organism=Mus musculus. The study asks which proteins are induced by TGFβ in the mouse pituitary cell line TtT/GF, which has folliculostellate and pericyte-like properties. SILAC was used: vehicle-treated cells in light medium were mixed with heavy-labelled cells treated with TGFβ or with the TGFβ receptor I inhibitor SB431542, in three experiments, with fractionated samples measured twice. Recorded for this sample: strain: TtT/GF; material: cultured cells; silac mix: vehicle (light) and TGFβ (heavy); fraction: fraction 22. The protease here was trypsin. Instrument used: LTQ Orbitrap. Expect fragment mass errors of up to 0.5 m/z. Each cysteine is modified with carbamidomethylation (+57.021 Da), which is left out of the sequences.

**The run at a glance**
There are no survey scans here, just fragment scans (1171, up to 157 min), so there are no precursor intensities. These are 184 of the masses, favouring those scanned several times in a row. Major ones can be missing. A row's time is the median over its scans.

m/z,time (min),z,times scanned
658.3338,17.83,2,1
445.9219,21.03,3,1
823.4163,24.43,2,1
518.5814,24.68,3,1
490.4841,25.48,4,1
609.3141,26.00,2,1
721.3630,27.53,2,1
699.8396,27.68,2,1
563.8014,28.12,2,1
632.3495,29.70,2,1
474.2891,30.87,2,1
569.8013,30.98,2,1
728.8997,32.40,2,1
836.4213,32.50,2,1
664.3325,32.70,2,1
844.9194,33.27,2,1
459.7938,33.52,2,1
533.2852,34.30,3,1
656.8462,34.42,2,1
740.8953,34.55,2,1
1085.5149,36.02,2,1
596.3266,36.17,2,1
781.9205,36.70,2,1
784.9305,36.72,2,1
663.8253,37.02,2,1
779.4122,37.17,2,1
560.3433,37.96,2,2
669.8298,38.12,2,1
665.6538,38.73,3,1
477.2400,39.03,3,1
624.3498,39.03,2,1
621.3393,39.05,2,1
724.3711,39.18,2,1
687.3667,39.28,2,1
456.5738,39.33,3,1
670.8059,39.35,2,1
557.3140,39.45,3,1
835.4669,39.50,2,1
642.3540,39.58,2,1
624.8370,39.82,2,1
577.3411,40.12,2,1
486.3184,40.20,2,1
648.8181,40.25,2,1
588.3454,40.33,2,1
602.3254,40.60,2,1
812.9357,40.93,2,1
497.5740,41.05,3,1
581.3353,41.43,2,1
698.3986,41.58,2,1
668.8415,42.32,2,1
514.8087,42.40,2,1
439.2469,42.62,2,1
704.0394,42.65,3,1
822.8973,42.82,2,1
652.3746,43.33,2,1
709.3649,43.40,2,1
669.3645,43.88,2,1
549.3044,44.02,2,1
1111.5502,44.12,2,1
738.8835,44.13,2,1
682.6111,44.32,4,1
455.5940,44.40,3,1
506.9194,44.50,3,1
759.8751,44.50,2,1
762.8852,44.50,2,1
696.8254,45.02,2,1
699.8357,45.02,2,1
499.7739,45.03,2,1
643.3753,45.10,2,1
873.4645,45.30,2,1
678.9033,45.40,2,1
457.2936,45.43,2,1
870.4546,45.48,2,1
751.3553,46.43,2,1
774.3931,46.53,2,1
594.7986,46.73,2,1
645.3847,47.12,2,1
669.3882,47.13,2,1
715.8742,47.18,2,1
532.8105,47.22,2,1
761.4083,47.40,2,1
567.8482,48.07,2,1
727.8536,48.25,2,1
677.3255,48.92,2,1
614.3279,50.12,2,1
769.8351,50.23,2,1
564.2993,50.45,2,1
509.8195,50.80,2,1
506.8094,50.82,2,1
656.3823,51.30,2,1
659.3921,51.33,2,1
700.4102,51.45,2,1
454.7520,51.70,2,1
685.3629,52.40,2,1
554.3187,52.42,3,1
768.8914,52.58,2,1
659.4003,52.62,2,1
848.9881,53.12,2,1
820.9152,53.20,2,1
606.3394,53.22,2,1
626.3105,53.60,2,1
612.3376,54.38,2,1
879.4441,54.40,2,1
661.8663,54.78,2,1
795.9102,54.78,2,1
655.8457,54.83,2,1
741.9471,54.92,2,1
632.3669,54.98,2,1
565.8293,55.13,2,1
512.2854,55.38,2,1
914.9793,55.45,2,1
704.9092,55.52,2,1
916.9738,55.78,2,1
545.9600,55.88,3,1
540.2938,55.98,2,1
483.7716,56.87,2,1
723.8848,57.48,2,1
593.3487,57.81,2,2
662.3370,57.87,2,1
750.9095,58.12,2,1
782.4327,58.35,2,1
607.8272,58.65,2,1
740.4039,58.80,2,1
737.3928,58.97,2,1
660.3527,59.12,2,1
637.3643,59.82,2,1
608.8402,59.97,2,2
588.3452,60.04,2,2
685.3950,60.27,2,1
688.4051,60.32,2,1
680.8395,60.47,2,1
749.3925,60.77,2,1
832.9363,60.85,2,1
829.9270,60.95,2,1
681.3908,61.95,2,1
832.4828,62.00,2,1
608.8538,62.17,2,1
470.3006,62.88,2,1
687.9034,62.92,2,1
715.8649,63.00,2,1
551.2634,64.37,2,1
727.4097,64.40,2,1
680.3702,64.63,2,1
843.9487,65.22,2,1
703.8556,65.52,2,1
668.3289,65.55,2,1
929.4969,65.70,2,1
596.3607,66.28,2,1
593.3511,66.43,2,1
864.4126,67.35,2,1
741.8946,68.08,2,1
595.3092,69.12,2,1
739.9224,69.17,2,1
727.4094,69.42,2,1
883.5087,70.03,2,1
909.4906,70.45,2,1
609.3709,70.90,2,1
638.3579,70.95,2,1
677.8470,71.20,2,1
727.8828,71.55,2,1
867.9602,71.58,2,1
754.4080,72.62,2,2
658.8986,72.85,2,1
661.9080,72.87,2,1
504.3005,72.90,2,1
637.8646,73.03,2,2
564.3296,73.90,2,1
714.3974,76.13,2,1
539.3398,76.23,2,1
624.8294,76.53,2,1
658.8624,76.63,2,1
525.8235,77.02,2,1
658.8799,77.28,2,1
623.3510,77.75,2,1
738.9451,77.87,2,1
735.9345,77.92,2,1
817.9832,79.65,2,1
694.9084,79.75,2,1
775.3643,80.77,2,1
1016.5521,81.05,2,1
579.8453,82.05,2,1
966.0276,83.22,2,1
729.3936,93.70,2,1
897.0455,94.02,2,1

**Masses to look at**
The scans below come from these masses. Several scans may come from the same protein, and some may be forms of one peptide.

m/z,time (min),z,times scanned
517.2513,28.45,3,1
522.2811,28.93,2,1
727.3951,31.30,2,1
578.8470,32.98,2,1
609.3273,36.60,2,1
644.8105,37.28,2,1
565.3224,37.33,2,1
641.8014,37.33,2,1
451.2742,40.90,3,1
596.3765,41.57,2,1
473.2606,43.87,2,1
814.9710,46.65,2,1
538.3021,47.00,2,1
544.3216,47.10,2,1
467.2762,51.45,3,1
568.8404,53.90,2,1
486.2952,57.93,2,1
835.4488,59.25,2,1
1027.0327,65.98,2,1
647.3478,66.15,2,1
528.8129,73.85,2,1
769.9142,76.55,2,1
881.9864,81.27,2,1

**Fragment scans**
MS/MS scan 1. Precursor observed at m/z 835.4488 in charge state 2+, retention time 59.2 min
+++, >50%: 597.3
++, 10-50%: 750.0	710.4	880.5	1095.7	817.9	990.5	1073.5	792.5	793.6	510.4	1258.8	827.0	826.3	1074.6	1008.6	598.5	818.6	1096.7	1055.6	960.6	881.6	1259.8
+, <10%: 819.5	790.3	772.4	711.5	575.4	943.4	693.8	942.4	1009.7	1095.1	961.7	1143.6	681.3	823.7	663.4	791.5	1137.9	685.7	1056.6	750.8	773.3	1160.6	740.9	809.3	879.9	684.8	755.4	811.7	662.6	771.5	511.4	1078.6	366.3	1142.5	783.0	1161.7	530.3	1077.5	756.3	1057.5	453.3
First choice: LGLQYSQGLISGSNAR[Label:13C(6)] (0.99)
Source protein: Translation initiation factor eIF2B subunit delta (Eif2b4, Q61749)
Interpreted peaks:
y3 366.3
y4 453.3
y5 510.4
y5 iso1 511.4
b5 575.4
y6 597.3
y6 iso1 598.5
b6 662.6
y7 710.4
y7 iso1 711.5
b7-H2O 772.4
b7 790.3
b7 iso1 791.5
parent-H2O++ 826.3
y9 880.5
y9 iso1 881.6
b9-H2O 942.4
b9-NH3 943.4
b9 960.6
b9 iso1 961.7
y10-H2O 990.5
y10 1008.6
y10 iso1 1009.7
b10-H2O 1055.6
b10 1073.5
b10 iso1 1074.6
y11-H2O 1077.5
y11-NH3 1078.6
y11 1095.7
y11 iso1 1096.7
b11-H2O 1142.5
b11-NH3 1143.6
b11 1160.6
b11 iso1 1161.7
y12 1258.8
y12 iso1 1259.8

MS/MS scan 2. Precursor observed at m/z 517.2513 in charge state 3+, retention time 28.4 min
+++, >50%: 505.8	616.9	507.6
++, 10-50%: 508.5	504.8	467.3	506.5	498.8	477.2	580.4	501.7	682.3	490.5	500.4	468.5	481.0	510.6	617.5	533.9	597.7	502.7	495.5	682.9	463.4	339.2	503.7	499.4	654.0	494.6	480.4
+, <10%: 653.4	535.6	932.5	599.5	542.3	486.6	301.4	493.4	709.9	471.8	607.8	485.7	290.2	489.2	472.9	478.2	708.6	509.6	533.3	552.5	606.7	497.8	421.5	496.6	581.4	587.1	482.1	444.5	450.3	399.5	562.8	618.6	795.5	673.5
First choice: WMYHHSQLQGTR[Label:13C(6)] (0.99)
Source protein: Aflatoxin B1 aldehyde reductase member 2 (Akr7a2, Q8CG76)
Interpreted peaks:
a2 290.2
y3 339.2
y4-NH3 450.3
y4 467.3
b3 481.0
b3 iso1 482.1
b7++ 485.7
y9++ 535.6
b8++ 542.3
y5 580.4
y5 iso1 581.4
y10++ 616.9
y11++ 682.3
y6 708.6
y7 795.5
y8 932.5

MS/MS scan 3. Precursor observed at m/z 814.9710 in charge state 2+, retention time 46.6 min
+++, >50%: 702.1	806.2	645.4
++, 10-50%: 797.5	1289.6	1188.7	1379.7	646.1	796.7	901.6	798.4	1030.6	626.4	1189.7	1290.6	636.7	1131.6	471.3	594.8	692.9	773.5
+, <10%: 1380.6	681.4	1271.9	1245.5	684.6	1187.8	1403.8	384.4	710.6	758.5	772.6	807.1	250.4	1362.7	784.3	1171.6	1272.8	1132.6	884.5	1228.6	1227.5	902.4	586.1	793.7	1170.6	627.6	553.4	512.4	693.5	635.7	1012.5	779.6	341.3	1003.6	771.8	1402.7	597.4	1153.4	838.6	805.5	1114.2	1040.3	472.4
First choice: LLITGTEQFNQK[Label:13C(6)]PK[Label:13C(6)] (0.99)
Source protein: Golgi-specific brefeldin A-resistance guanine nucleotide exchange factor 1 (Gbf1, Q6DFZ1)
Interpreted peaks:
y2 250.4
y3 384.4
y4 512.4
y10++ 594.8
y5 626.4
y11++ 645.4
y12-H2O++ 692.9
y12++ 702.1
b7-H2O 710.6
y13++ 758.5
y6 773.5
parent-H2O++ 806.2
b8-H2O 838.6
y7-NH3 884.5
y7 901.6
b9 1003.6
y8-H2O 1012.5
y8 1030.6
y9 1131.6
y9 iso1 1132.6
y10-H2O 1170.6
y10-NH3 1171.6
y10 1188.7
y10 iso1 1189.7
b11-NH3 1228.6
b11 1245.5
y11 1289.6
y11 iso1 1290.6
b12-NH3 1362.7
b12 1379.7
b12 iso1 1380.6
y12 1402.7

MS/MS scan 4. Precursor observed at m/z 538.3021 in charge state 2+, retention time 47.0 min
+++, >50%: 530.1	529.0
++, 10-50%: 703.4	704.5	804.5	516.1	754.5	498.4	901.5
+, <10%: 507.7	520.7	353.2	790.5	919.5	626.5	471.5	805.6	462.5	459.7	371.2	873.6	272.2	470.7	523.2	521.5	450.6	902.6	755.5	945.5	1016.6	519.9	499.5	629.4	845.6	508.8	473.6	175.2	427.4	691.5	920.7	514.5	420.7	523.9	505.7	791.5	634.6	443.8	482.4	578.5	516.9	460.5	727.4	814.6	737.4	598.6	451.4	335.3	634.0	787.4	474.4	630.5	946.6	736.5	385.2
First choice: RDLLQQFR (0.99)
Source protein: Plectin (Plec, Q9QXS1)
Interpreted peaks:
y1 175.2
b2 272.2
b3 385.2
b4 498.4
b4 iso1 499.5
parent-H2O++ 529.0
y4 578.5
b5 626.5
y5 691.5
b6-H2O 736.5
b6-NH3 737.4
b6 754.5
b6 iso1 755.5
y6 804.5
y6 iso1 805.6
b7 901.5
y7 919.5
y7 iso1 920.7

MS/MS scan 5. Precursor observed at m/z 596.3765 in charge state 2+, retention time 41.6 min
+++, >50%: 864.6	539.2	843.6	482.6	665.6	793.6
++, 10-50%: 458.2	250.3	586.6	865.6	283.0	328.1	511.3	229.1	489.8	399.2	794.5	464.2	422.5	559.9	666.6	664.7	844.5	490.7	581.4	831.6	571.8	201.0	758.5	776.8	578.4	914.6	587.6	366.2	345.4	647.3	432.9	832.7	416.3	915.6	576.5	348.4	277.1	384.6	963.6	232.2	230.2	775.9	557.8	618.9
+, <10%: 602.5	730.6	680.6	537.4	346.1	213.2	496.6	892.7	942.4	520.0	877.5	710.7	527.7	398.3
First choice: DLVAQAPLK[Label:13C(6)]PK[Label:13C(6)] (0.99)
Source protein: Metastasis-associated protein MTA2 (Mta2, Q9R190)
Interpreted peaks:
b2 229.1
y2-H2O 232.2
y2 250.3
b3 328.1
b4 399.2
y8++ 432.9
y9++ 482.6
y10++ 539.2
b6-NH3 581.4
y6 665.6
y6 iso1 666.6
y7 793.6
y7 iso1 794.5
y8 864.6
y8 iso1 865.6
y9 963.6

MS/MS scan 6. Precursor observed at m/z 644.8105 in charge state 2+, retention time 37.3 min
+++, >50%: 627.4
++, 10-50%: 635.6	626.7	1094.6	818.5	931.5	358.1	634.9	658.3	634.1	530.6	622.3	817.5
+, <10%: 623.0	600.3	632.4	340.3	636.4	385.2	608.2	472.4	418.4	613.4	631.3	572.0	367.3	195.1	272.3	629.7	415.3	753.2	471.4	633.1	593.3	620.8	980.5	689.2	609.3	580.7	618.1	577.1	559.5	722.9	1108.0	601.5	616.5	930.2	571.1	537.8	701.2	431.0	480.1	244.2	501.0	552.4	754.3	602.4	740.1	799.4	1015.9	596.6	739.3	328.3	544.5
First choice: GHYLCSVYGAR[Label:13C(6)] (0.99)
Source protein: Dehydrogenase/reductase SDR family member 1 (Dhrs1, Q99L04)
Interpreted peaks:
b2 195.1
b3-H2O 340.3
b3 358.1
b4 471.4
y4 472.4
b5-H2O 613.4
b5 631.3
parent-H2O++ 635.6
y6 658.3
b7-H2O 799.4
b7 817.5
y7 818.5
y8 931.5
b8 980.5
y9 1094.6

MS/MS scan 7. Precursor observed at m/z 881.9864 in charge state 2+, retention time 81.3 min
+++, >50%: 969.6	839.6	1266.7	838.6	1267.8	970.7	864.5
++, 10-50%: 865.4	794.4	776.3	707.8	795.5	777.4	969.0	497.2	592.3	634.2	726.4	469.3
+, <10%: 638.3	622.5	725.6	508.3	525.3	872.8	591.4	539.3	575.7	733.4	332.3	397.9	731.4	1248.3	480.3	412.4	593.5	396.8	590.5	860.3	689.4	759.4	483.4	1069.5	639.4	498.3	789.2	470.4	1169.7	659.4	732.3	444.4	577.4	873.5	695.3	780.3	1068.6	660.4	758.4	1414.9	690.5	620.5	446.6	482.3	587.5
First choice: VSYFPTVPGVYIVSTK[Label:13C(6)] (0.90)
Source protein: Filamin-B (Flnb, Q80X90)
Interpreted peaks:
a4 469.3
b4 497.2
b4 iso1 498.3
y12++ 634.2
b6 695.3
y13++ 707.8
b7-H2O 776.3
b7 794.4
b7 iso1 795.5
y9 969.6
y9 iso1 970.7
y10 1068.6
y11 1169.7
y12 1266.7
y12 iso1 1267.8

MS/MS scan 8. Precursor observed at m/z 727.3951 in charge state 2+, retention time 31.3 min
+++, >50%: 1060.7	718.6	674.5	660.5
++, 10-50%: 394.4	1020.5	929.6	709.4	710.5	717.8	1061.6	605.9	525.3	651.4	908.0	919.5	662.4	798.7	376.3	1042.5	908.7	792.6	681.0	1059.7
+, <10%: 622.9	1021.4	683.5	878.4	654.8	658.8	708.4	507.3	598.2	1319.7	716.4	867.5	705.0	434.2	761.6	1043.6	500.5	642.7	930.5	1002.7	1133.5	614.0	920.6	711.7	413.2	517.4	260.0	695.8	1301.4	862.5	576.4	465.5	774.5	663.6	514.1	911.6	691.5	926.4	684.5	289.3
First choice: K[Label:13C(6)]GEITGTVHMPSGK[Label:13C(6)] (0.99)
Source protein: Filamin-B (Flnb, Q80X90)
Interpreted peaks:
y4-H2O 376.3
y4 394.4
b5-H2O 517.4
y5 525.3
b12++ or y12-H2O++ 622.9
b13++ or y13-H2O++ 651.4
y13++ 660.5
y6 662.4
y6 iso1 663.6
parent-H2O++ 718.6
y7 761.6
b8-H2O 774.5
b8 792.6
y8 862.5
b9-H2O 911.6
y9 919.5
y9 iso1 920.6
b9 929.6
b9 iso1 930.5
y10-H2O 1002.7
y10 1020.5
y10 iso1 1021.4
b10 1060.7
b10 iso1 1061.6
y13 1319.7

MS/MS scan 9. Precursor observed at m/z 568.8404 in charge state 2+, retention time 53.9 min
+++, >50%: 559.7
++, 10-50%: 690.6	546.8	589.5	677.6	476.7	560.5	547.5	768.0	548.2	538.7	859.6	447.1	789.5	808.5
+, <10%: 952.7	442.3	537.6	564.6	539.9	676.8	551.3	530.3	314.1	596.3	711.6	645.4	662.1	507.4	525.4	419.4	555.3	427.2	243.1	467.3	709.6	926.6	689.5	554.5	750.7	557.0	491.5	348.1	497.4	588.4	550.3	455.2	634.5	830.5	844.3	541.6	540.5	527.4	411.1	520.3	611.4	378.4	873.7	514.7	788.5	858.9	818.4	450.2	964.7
First choice: LAYVTPTIPR[Label:13C(6)] (0.99)
Source protein: Protein phosphatase 1 regulatory subunit 12A (Ppp1r12a, Q9DBR7)
Interpreted peaks:
b3 348.1
a4 419.4
b4 447.1
y8++ 476.7
b5-H2O 530.3
parent-H2O++ 559.7
y5 589.5
b6 645.4
y6 690.6
y7 789.5
b8 859.6
y8 952.7

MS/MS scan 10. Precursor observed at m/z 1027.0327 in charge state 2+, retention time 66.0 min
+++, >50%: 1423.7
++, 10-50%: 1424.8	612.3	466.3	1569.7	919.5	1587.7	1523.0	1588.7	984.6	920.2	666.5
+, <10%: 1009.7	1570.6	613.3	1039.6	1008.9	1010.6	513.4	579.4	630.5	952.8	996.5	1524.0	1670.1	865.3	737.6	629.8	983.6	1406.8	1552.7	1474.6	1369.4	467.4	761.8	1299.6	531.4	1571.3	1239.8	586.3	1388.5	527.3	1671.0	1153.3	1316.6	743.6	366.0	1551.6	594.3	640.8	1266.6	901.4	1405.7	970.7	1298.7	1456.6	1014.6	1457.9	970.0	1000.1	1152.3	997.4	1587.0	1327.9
First choice: GGTPAFVPSSLSSQASLPTSR[Label:13C(6)] (0.99)
Source protein: PDZ and LIM domain protein 2 (Pdlim2, Q8R1G6)
Interpreted peaks:
y4 466.3
y4 iso1 467.4
b6-H2O 513.4
b6 531.4
y5 579.4
b7-H2O 612.3
b7-H2O iso1 613.3
b7 630.5
y6 666.5
y7 737.6
y18++ 919.5
y9 952.8
b11-H2O 996.5
b11-H2O iso1 997.4
b11 1014.6
y10 1039.6
y12 1239.8
b14-NH3 1299.6
b14 1316.6
y14-NH3 1406.8
y14 1423.7
y14 iso1 1424.8
b16 1474.6
y15 1523.0
y15 iso1 1524.0
b17-H2O 1569.7
b17-H2O iso1 1570.6
b17 1587.7
b17 iso1 1588.7
y16 1670.1
y16 iso1 1671.0

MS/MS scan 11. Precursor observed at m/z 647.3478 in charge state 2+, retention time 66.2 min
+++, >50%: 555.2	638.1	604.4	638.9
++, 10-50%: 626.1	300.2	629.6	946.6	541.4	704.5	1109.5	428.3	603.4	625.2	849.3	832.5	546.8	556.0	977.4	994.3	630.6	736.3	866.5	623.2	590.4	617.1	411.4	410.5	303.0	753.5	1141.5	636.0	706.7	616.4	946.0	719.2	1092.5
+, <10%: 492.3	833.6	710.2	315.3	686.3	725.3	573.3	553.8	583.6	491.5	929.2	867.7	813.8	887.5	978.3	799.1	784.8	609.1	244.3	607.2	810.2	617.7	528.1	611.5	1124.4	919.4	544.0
First choice: ALYNQYLQFK[Label:13C(6)] (0.99)
Source protein: Dystonin (Dst, Q91ZU6)
Interpreted peaks:
y2 300.2
y3-NH3 411.4
y3 428.3
y4 541.4
y8++ 555.2
b5-NH3 573.3
b5 590.4
parent-H2O++ 638.1
y5 704.5
b6-NH3 736.3
b6 753.5
y6 832.5
y6 iso1 833.6
b7 866.5
b7 iso1 867.7
y7 946.6
y8 1109.5

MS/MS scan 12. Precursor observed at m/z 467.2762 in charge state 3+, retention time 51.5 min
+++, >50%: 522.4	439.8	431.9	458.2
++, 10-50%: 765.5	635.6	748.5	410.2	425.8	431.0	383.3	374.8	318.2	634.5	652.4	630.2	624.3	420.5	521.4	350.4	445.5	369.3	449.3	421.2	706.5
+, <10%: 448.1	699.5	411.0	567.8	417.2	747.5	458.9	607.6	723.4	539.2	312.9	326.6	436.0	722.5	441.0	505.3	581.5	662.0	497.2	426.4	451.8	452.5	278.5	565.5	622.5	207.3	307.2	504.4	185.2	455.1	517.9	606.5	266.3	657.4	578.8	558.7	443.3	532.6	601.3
First choice: LMHQAALLGQALK[Label:13C(6)] (0.99)
Source protein: Thioredoxin reductase 1, cytoplasmic (Txnrd1, Q9JMH6)
Interpreted peaks:
y2 266.3
b7++ 383.3
y8++ 410.2
b8-H2O++ 431.0
b8++ 439.8
y5-H2O 504.4
y5 522.4
b11++ 567.8
b12++ 624.3
y6 635.6
b6 652.4
b7-H2O 747.5
y7 748.5
b7 765.5

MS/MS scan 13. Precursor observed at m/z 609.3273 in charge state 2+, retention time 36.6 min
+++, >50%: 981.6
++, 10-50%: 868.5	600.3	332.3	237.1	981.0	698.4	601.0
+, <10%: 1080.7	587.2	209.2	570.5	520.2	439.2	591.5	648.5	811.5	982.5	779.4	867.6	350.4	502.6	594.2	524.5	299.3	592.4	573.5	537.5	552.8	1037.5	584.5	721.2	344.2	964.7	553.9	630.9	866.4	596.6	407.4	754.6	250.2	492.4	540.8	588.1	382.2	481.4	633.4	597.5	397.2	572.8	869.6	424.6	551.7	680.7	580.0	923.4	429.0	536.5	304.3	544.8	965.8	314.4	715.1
First choice: HVIGLQMGSNR[Label:13C(6)] (0.99)
Source protein: Transgelin (Tagln, P37804)
Interpreted peaks:
a2 209.2
b2 237.1
b3-H2O 332.3
b3 350.4
y4 439.2
parent-H2O++ 600.3
b6 648.5
y6 698.4
b7 779.4
y7 811.5
y8 868.5
y8 iso1 869.6
y9 981.6
y9 iso1 982.5
b10 1037.5
y10 1080.7

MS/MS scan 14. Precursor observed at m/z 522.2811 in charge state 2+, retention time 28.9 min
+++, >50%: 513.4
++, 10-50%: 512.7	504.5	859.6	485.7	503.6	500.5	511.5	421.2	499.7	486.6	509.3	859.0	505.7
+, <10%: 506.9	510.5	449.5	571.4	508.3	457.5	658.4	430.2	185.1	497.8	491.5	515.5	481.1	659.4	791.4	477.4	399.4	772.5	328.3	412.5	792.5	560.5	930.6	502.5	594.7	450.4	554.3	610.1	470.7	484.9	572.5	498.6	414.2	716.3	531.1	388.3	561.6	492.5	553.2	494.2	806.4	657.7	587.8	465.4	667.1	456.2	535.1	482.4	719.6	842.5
First choice: IASNSATAFR[Label:13C(6)] (0.99)
Source protein: Collagen alpha-3(VI) chain (Col6a3, E9PWQ3)
Interpreted peaks:
b2 185.1
y2 328.3
y3 399.4
y8-H2O++ 421.2
b5-NH3 456.2
y4 500.5
parent-H2O++ 513.4
y5-NH3 554.3
y5 571.4
y5 iso1 572.5
y6 658.4
b8 716.3
y7 772.5
y8-NH3 842.5
y8 859.6
y9 930.6

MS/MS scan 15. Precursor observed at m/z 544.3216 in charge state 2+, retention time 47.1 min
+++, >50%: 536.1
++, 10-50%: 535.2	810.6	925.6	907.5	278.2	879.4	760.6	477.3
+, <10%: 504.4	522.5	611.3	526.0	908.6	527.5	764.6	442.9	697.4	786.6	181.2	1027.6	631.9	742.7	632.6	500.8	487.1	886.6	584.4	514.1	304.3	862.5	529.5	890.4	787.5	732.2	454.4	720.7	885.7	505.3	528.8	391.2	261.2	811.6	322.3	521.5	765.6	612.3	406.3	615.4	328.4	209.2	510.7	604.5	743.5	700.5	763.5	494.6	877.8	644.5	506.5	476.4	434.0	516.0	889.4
First choice: R[Label:13C(6)]DLLQQFR[Label:13C(6)] (0.99)
Source protein: Plectin (Plec, Q9QXS1)
Interpreted peaks:
y1 181.2
b2-NH3 261.2
b2 278.2
y2 328.4
b3 391.2
b4 504.4
b4 iso1 505.3
parent-H2O++ 535.2
y4 584.4
b5-NH3 615.4
b5 632.6
y5 697.4
b6 760.6
y6 810.6
y6 iso1 811.6
b7-H2O 889.4
b7-NH3 890.4
b7 907.5
y7 925.6

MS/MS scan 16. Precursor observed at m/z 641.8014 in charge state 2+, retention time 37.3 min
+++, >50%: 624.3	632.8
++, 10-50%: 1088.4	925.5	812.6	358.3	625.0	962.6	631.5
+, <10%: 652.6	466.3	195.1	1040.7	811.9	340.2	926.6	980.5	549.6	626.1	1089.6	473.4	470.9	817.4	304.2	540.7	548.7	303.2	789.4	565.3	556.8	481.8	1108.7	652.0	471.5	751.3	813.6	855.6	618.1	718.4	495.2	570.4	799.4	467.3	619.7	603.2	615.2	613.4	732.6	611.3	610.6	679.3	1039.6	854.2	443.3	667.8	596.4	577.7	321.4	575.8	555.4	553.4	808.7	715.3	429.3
Relative to scan 6, this peptide measures about 6.02 Da lighter. Shared peaks include scan 6's b2, b3, b5, b7 and b8. Shifted by that mass: that scan's y4 to 466.3, y6 to 652.6, y7 to 812.6, y8 to 925.5, y9 to 1088.4.
First choice: GHYLCSVYGAR (0.99)
Source protein: Dehydrogenase/reductase SDR family member 1 (Dhrs1, Q99L04)
Interpreted peaks:
b2 195.1
y3 303.2
b3-H2O 340.2
b3 358.3
a4 443.3
y4 466.3
y4 iso1 467.3
y5 565.3
b5 631.5
parent-H2O++ 632.8
y6 652.6
b6 718.4
a7 789.4
b7-H2O 799.4
y7 812.6
y7 iso1 813.6
b7 817.4
y8 925.5
y8 iso1 926.6
b8-H2O 962.6
b8 980.5
y9 1088.4
y9 iso1 1089.6
b10 1108.7

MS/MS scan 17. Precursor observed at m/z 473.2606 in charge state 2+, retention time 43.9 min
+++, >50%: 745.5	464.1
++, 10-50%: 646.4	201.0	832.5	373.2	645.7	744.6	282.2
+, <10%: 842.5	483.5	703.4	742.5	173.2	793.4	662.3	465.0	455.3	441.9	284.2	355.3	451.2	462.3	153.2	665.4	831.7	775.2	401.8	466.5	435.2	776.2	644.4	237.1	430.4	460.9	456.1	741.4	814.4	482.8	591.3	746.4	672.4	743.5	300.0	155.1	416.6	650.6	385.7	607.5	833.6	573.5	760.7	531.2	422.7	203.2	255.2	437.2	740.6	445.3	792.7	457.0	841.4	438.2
First choice: LSVYQAMK[Label:13C(6)] (0.99)
Source protein: Plectin (Plec, Q9QXS1)
Interpreted peaks:
y1 153.2
a2 173.2
b2 201.0
b3-H2O 282.2
y2 284.2
y3 355.3
y6++ 373.2
parent-H2O++ 464.1
y4 483.5
b6-H2O 644.4
y5 646.4
b6 662.3
y6 745.5
y6 iso1 746.4
b7 793.4
y7 832.5
y7 iso1 833.6

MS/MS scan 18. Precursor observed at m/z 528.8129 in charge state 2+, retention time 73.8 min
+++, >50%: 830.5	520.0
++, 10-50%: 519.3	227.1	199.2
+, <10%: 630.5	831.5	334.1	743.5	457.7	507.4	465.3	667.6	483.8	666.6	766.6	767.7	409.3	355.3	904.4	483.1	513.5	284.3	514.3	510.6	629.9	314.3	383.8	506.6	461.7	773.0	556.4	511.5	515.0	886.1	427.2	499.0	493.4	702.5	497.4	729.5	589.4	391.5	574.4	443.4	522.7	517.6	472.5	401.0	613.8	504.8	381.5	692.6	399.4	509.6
First choice: LISLFQAMK[Label:13C(6)] (0.99)
Source protein: Plectin (Plec, Q9QXS1)
Interpreted peaks:
a2 199.2
b2 227.1
y2 284.3
b3 314.3
y3 355.3
b4-H2O 409.3
y4-H2O 465.3
parent-H2O++ 520.0
b5-H2O 556.4
y5 630.5
y6 743.5
y7 830.5
y7 iso1 831.5
b8 904.4

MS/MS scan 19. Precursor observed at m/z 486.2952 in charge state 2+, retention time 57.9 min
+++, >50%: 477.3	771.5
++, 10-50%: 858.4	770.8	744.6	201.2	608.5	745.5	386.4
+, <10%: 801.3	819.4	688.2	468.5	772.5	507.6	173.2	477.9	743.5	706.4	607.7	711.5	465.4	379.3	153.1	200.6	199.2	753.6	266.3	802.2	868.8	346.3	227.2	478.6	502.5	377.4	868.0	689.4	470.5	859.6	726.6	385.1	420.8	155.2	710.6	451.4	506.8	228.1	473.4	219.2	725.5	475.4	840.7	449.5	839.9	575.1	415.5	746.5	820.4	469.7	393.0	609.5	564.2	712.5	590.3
First choice: LSYTQLLK[Label:13C(6)] (0.99)
Source protein: Plectin (Plec, Q9QXS1)
Interpreted peaks:
y1 153.1
a2 173.2
b2 201.2
y2 266.3
b3-H2O 346.3
y3 379.3
y6++ 386.4
b4 465.4
parent-H2O++ 477.3
y5 608.5
y5 iso1 609.5
b6 706.4
y6-H2O 753.6
y6 771.5
y6 iso1 772.5
b7-H2O 801.3
b7-H2O iso1 802.2
b7 819.4
b7 iso1 820.4
y7 858.4
y7 iso1 859.6

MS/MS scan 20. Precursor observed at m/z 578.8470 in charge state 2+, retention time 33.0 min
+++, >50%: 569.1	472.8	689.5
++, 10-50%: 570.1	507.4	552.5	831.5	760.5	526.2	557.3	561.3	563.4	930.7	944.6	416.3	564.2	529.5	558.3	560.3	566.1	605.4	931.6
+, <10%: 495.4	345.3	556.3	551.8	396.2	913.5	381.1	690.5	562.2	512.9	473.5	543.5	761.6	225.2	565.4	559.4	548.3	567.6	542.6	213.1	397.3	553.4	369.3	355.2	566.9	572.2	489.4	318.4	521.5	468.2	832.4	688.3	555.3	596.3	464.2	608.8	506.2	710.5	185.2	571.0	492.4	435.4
First choice: VLIAAHGNSLR[Label:13C(6)] (0.99)
Source protein: Phosphoglycerate mutase 1 (Pgam1, Q9DBJ1) (or a close relative)
Interpreted peaks:
a2 185.2
b2 213.1
y6++ 345.3
a4 369.3
y7++ 381.1
y8++ 416.3
y9++ 472.8
y4 495.4
y10++ 529.5
y5 552.5
y5 iso1 553.4
b6 605.4
y6 689.5
y6 iso1 690.5
y7 760.5
y7 iso1 761.6
y8 831.5
y8 iso1 832.4
y9 944.6

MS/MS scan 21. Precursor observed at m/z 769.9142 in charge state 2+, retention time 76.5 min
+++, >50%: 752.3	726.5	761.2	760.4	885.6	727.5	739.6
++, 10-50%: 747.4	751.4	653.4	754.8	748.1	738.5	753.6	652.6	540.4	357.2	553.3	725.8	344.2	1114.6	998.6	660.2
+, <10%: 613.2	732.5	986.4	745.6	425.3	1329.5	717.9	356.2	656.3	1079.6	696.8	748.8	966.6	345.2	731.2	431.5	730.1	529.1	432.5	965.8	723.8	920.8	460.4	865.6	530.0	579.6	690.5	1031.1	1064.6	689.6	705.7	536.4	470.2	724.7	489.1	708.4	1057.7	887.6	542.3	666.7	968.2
First choice: GMLSALTNVVQNTGK[Label:13C(6)] (0.99)
Source protein: Protein Noxp20 (Fam114a1, Q9D281)
Interpreted peaks:
y4 425.3
b5 460.4
y5-NH3 536.4
y10++ 540.4
y5 553.3
y6 652.6
b7-H2O 656.3
y14-H2O++ 732.5
y7 751.4
parent-H2O++ 761.2
y8 865.6
b9 887.6
y9 966.6
b10 986.4
y10 1079.6
b11 1114.6
b13 1329.5

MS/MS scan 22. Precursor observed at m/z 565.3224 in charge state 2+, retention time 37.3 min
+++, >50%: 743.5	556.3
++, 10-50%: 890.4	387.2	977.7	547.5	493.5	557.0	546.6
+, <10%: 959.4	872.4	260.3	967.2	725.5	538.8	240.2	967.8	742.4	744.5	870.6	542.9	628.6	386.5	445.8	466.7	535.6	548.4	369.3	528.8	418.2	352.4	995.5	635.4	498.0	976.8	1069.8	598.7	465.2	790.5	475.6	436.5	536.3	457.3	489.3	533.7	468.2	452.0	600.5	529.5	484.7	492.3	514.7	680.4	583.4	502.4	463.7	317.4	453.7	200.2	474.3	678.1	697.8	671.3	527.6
First choice: R[Label:13C(6)]PSAPIDFSK[Label:13C(6)] (0.99)
Source protein: LRP chaperone MESD (Mesd, Q9ERE7)
Interpreted peaks:
y2 240.2
b2 260.3
y3-H2O 369.3
y3 387.2
b4 418.2
y4 502.4
parent-H2O++ 556.3
b6 628.6
b7-H2O 725.5
b7 743.5
b7 iso1 744.5
y8 870.6
b8-H2O 872.4
b8 890.4
b9-H2O 959.4
b9 977.7

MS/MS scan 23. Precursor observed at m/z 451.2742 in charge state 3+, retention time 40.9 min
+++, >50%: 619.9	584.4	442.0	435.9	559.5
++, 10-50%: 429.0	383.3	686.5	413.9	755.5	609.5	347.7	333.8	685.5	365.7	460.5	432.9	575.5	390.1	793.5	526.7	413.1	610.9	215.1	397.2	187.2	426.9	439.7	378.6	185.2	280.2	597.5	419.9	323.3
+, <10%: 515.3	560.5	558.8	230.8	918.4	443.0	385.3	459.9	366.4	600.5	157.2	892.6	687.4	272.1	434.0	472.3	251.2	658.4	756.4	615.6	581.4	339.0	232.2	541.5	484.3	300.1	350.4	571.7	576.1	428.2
First choice: LADK[Label:13C(6)]YPVVHIGK[Label:13C(6)] (0.99)
Source protein: Procollagen-lysine,2-oxoglutarate 5-dioxygenase 2 (Plod2, Q9R0B9)
Interpreted peaks:
a2 157.2
b2 185.2
y4++ 230.8
a3 272.1
b3 300.1
y3 323.3
b6++ 347.7
y7++ 378.6
y10+++ 390.1
b7++ 397.2
y11+++ 413.9
y8++ 459.9
y4 460.5
b9++ 515.3
y5-H2O 541.5
y5 559.5
y5 iso1 560.5
b10++ 571.7
y10++ 584.4
b5 597.5
b11++ 600.5
y11++ 619.9
y6 658.4
y7 755.5
y7 iso1 756.4
b7 793.5
b8 892.6
y8 918.4

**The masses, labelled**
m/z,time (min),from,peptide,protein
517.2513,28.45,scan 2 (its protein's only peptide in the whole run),WMYHHSQLQGTR[Label:13C(6)],Akr7a2 (rests on one peptide)
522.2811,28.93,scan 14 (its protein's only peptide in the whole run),IASNSATAFR[Label:13C(6)],Col6a3 (rests on one peptide)
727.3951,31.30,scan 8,K[Label:13C(6)]GEITGTVHMPSGK[Label:13C(6)],Flnb
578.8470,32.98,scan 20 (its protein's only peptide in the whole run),VLIAAHGNSLR[Label:13C(6)],Pgam1 (or a close relative) (rests on one peptide)
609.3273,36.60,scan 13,HVIGLQMGSNR[Label:13C(6)],Tagln
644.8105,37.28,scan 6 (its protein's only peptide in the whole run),GHYLCSVYGAR[Label:13C(6)],Dhrs1 (rests on one peptide)
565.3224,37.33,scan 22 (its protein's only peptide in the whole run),R[Label:13C(6)]PSAPIDFSK[Label:13C(6)],Mesd (rests on one peptide)
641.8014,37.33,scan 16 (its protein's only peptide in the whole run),GHYLCSVYGAR,Dhrs1 (rests on one peptide)
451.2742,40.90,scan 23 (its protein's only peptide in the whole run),LADK[Label:13C(6)]YPVVHIGK[Label:13C(6)],Plod2 (rests on one peptide)
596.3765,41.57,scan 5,DLVAQAPLK[Label:13C(6)]PK[Label:13C(6)],Mta2
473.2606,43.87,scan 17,LSVYQAMK[Label:13C(6)],Plec
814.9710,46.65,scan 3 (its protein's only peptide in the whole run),LLITGTEQFNQK[Label:13C(6)]PK[Label:13C(6)],Gbf1 (rests on one peptide)
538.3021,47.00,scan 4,RDLLQQFR,Plec
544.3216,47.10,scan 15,R[Label:13C(6)]DLLQQFR[Label:13C(6)],Plec
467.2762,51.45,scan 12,LMHQAALLGQALK[Label:13C(6)],Txnrd1
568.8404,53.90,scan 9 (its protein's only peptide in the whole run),LAYVTPTIPR[Label:13C(6)],Ppp1r12a (rests on one peptide)
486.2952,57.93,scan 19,LSYTQLLK[Label:13C(6)],Plec
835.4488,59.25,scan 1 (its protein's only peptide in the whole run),LGLQYSQGLISGSNAR[Label:13C(6)],Eif2b4 (rests on one peptide)
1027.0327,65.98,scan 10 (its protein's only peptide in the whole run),GGTPAFVPSSLSSQASLPTSR[Label:13C(6)],Pdlim2 (rests on one peptide)
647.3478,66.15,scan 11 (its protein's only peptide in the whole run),ALYNQYLQFK[Label:13C(6)],Dst (rests on one peptide)
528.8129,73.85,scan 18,LISLFQAMK[Label:13C(6)],Plec
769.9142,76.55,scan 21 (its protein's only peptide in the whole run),GMLSALTNVVQNTGK[Label:13C(6)],Fam114a1 (rests on one peptide)
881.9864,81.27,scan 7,VSYFPTVPGVYIVSTK[Label:13C(6)],Flnb

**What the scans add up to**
- Scans 4, 15, 17, 18 and 19: 4 peptides of Plectin (Plec, Q9QXS1). These scans cover residues 3083-3090, 3999-4006, 4091-4098 and 4166-4174 of its 4691 residues.
- Scans 7 and 8: 2 peptides of Filamin-B (Flnb, Q80X90). These scans cover residues 1757-1770 and 2059-2074 of its 2602 residues.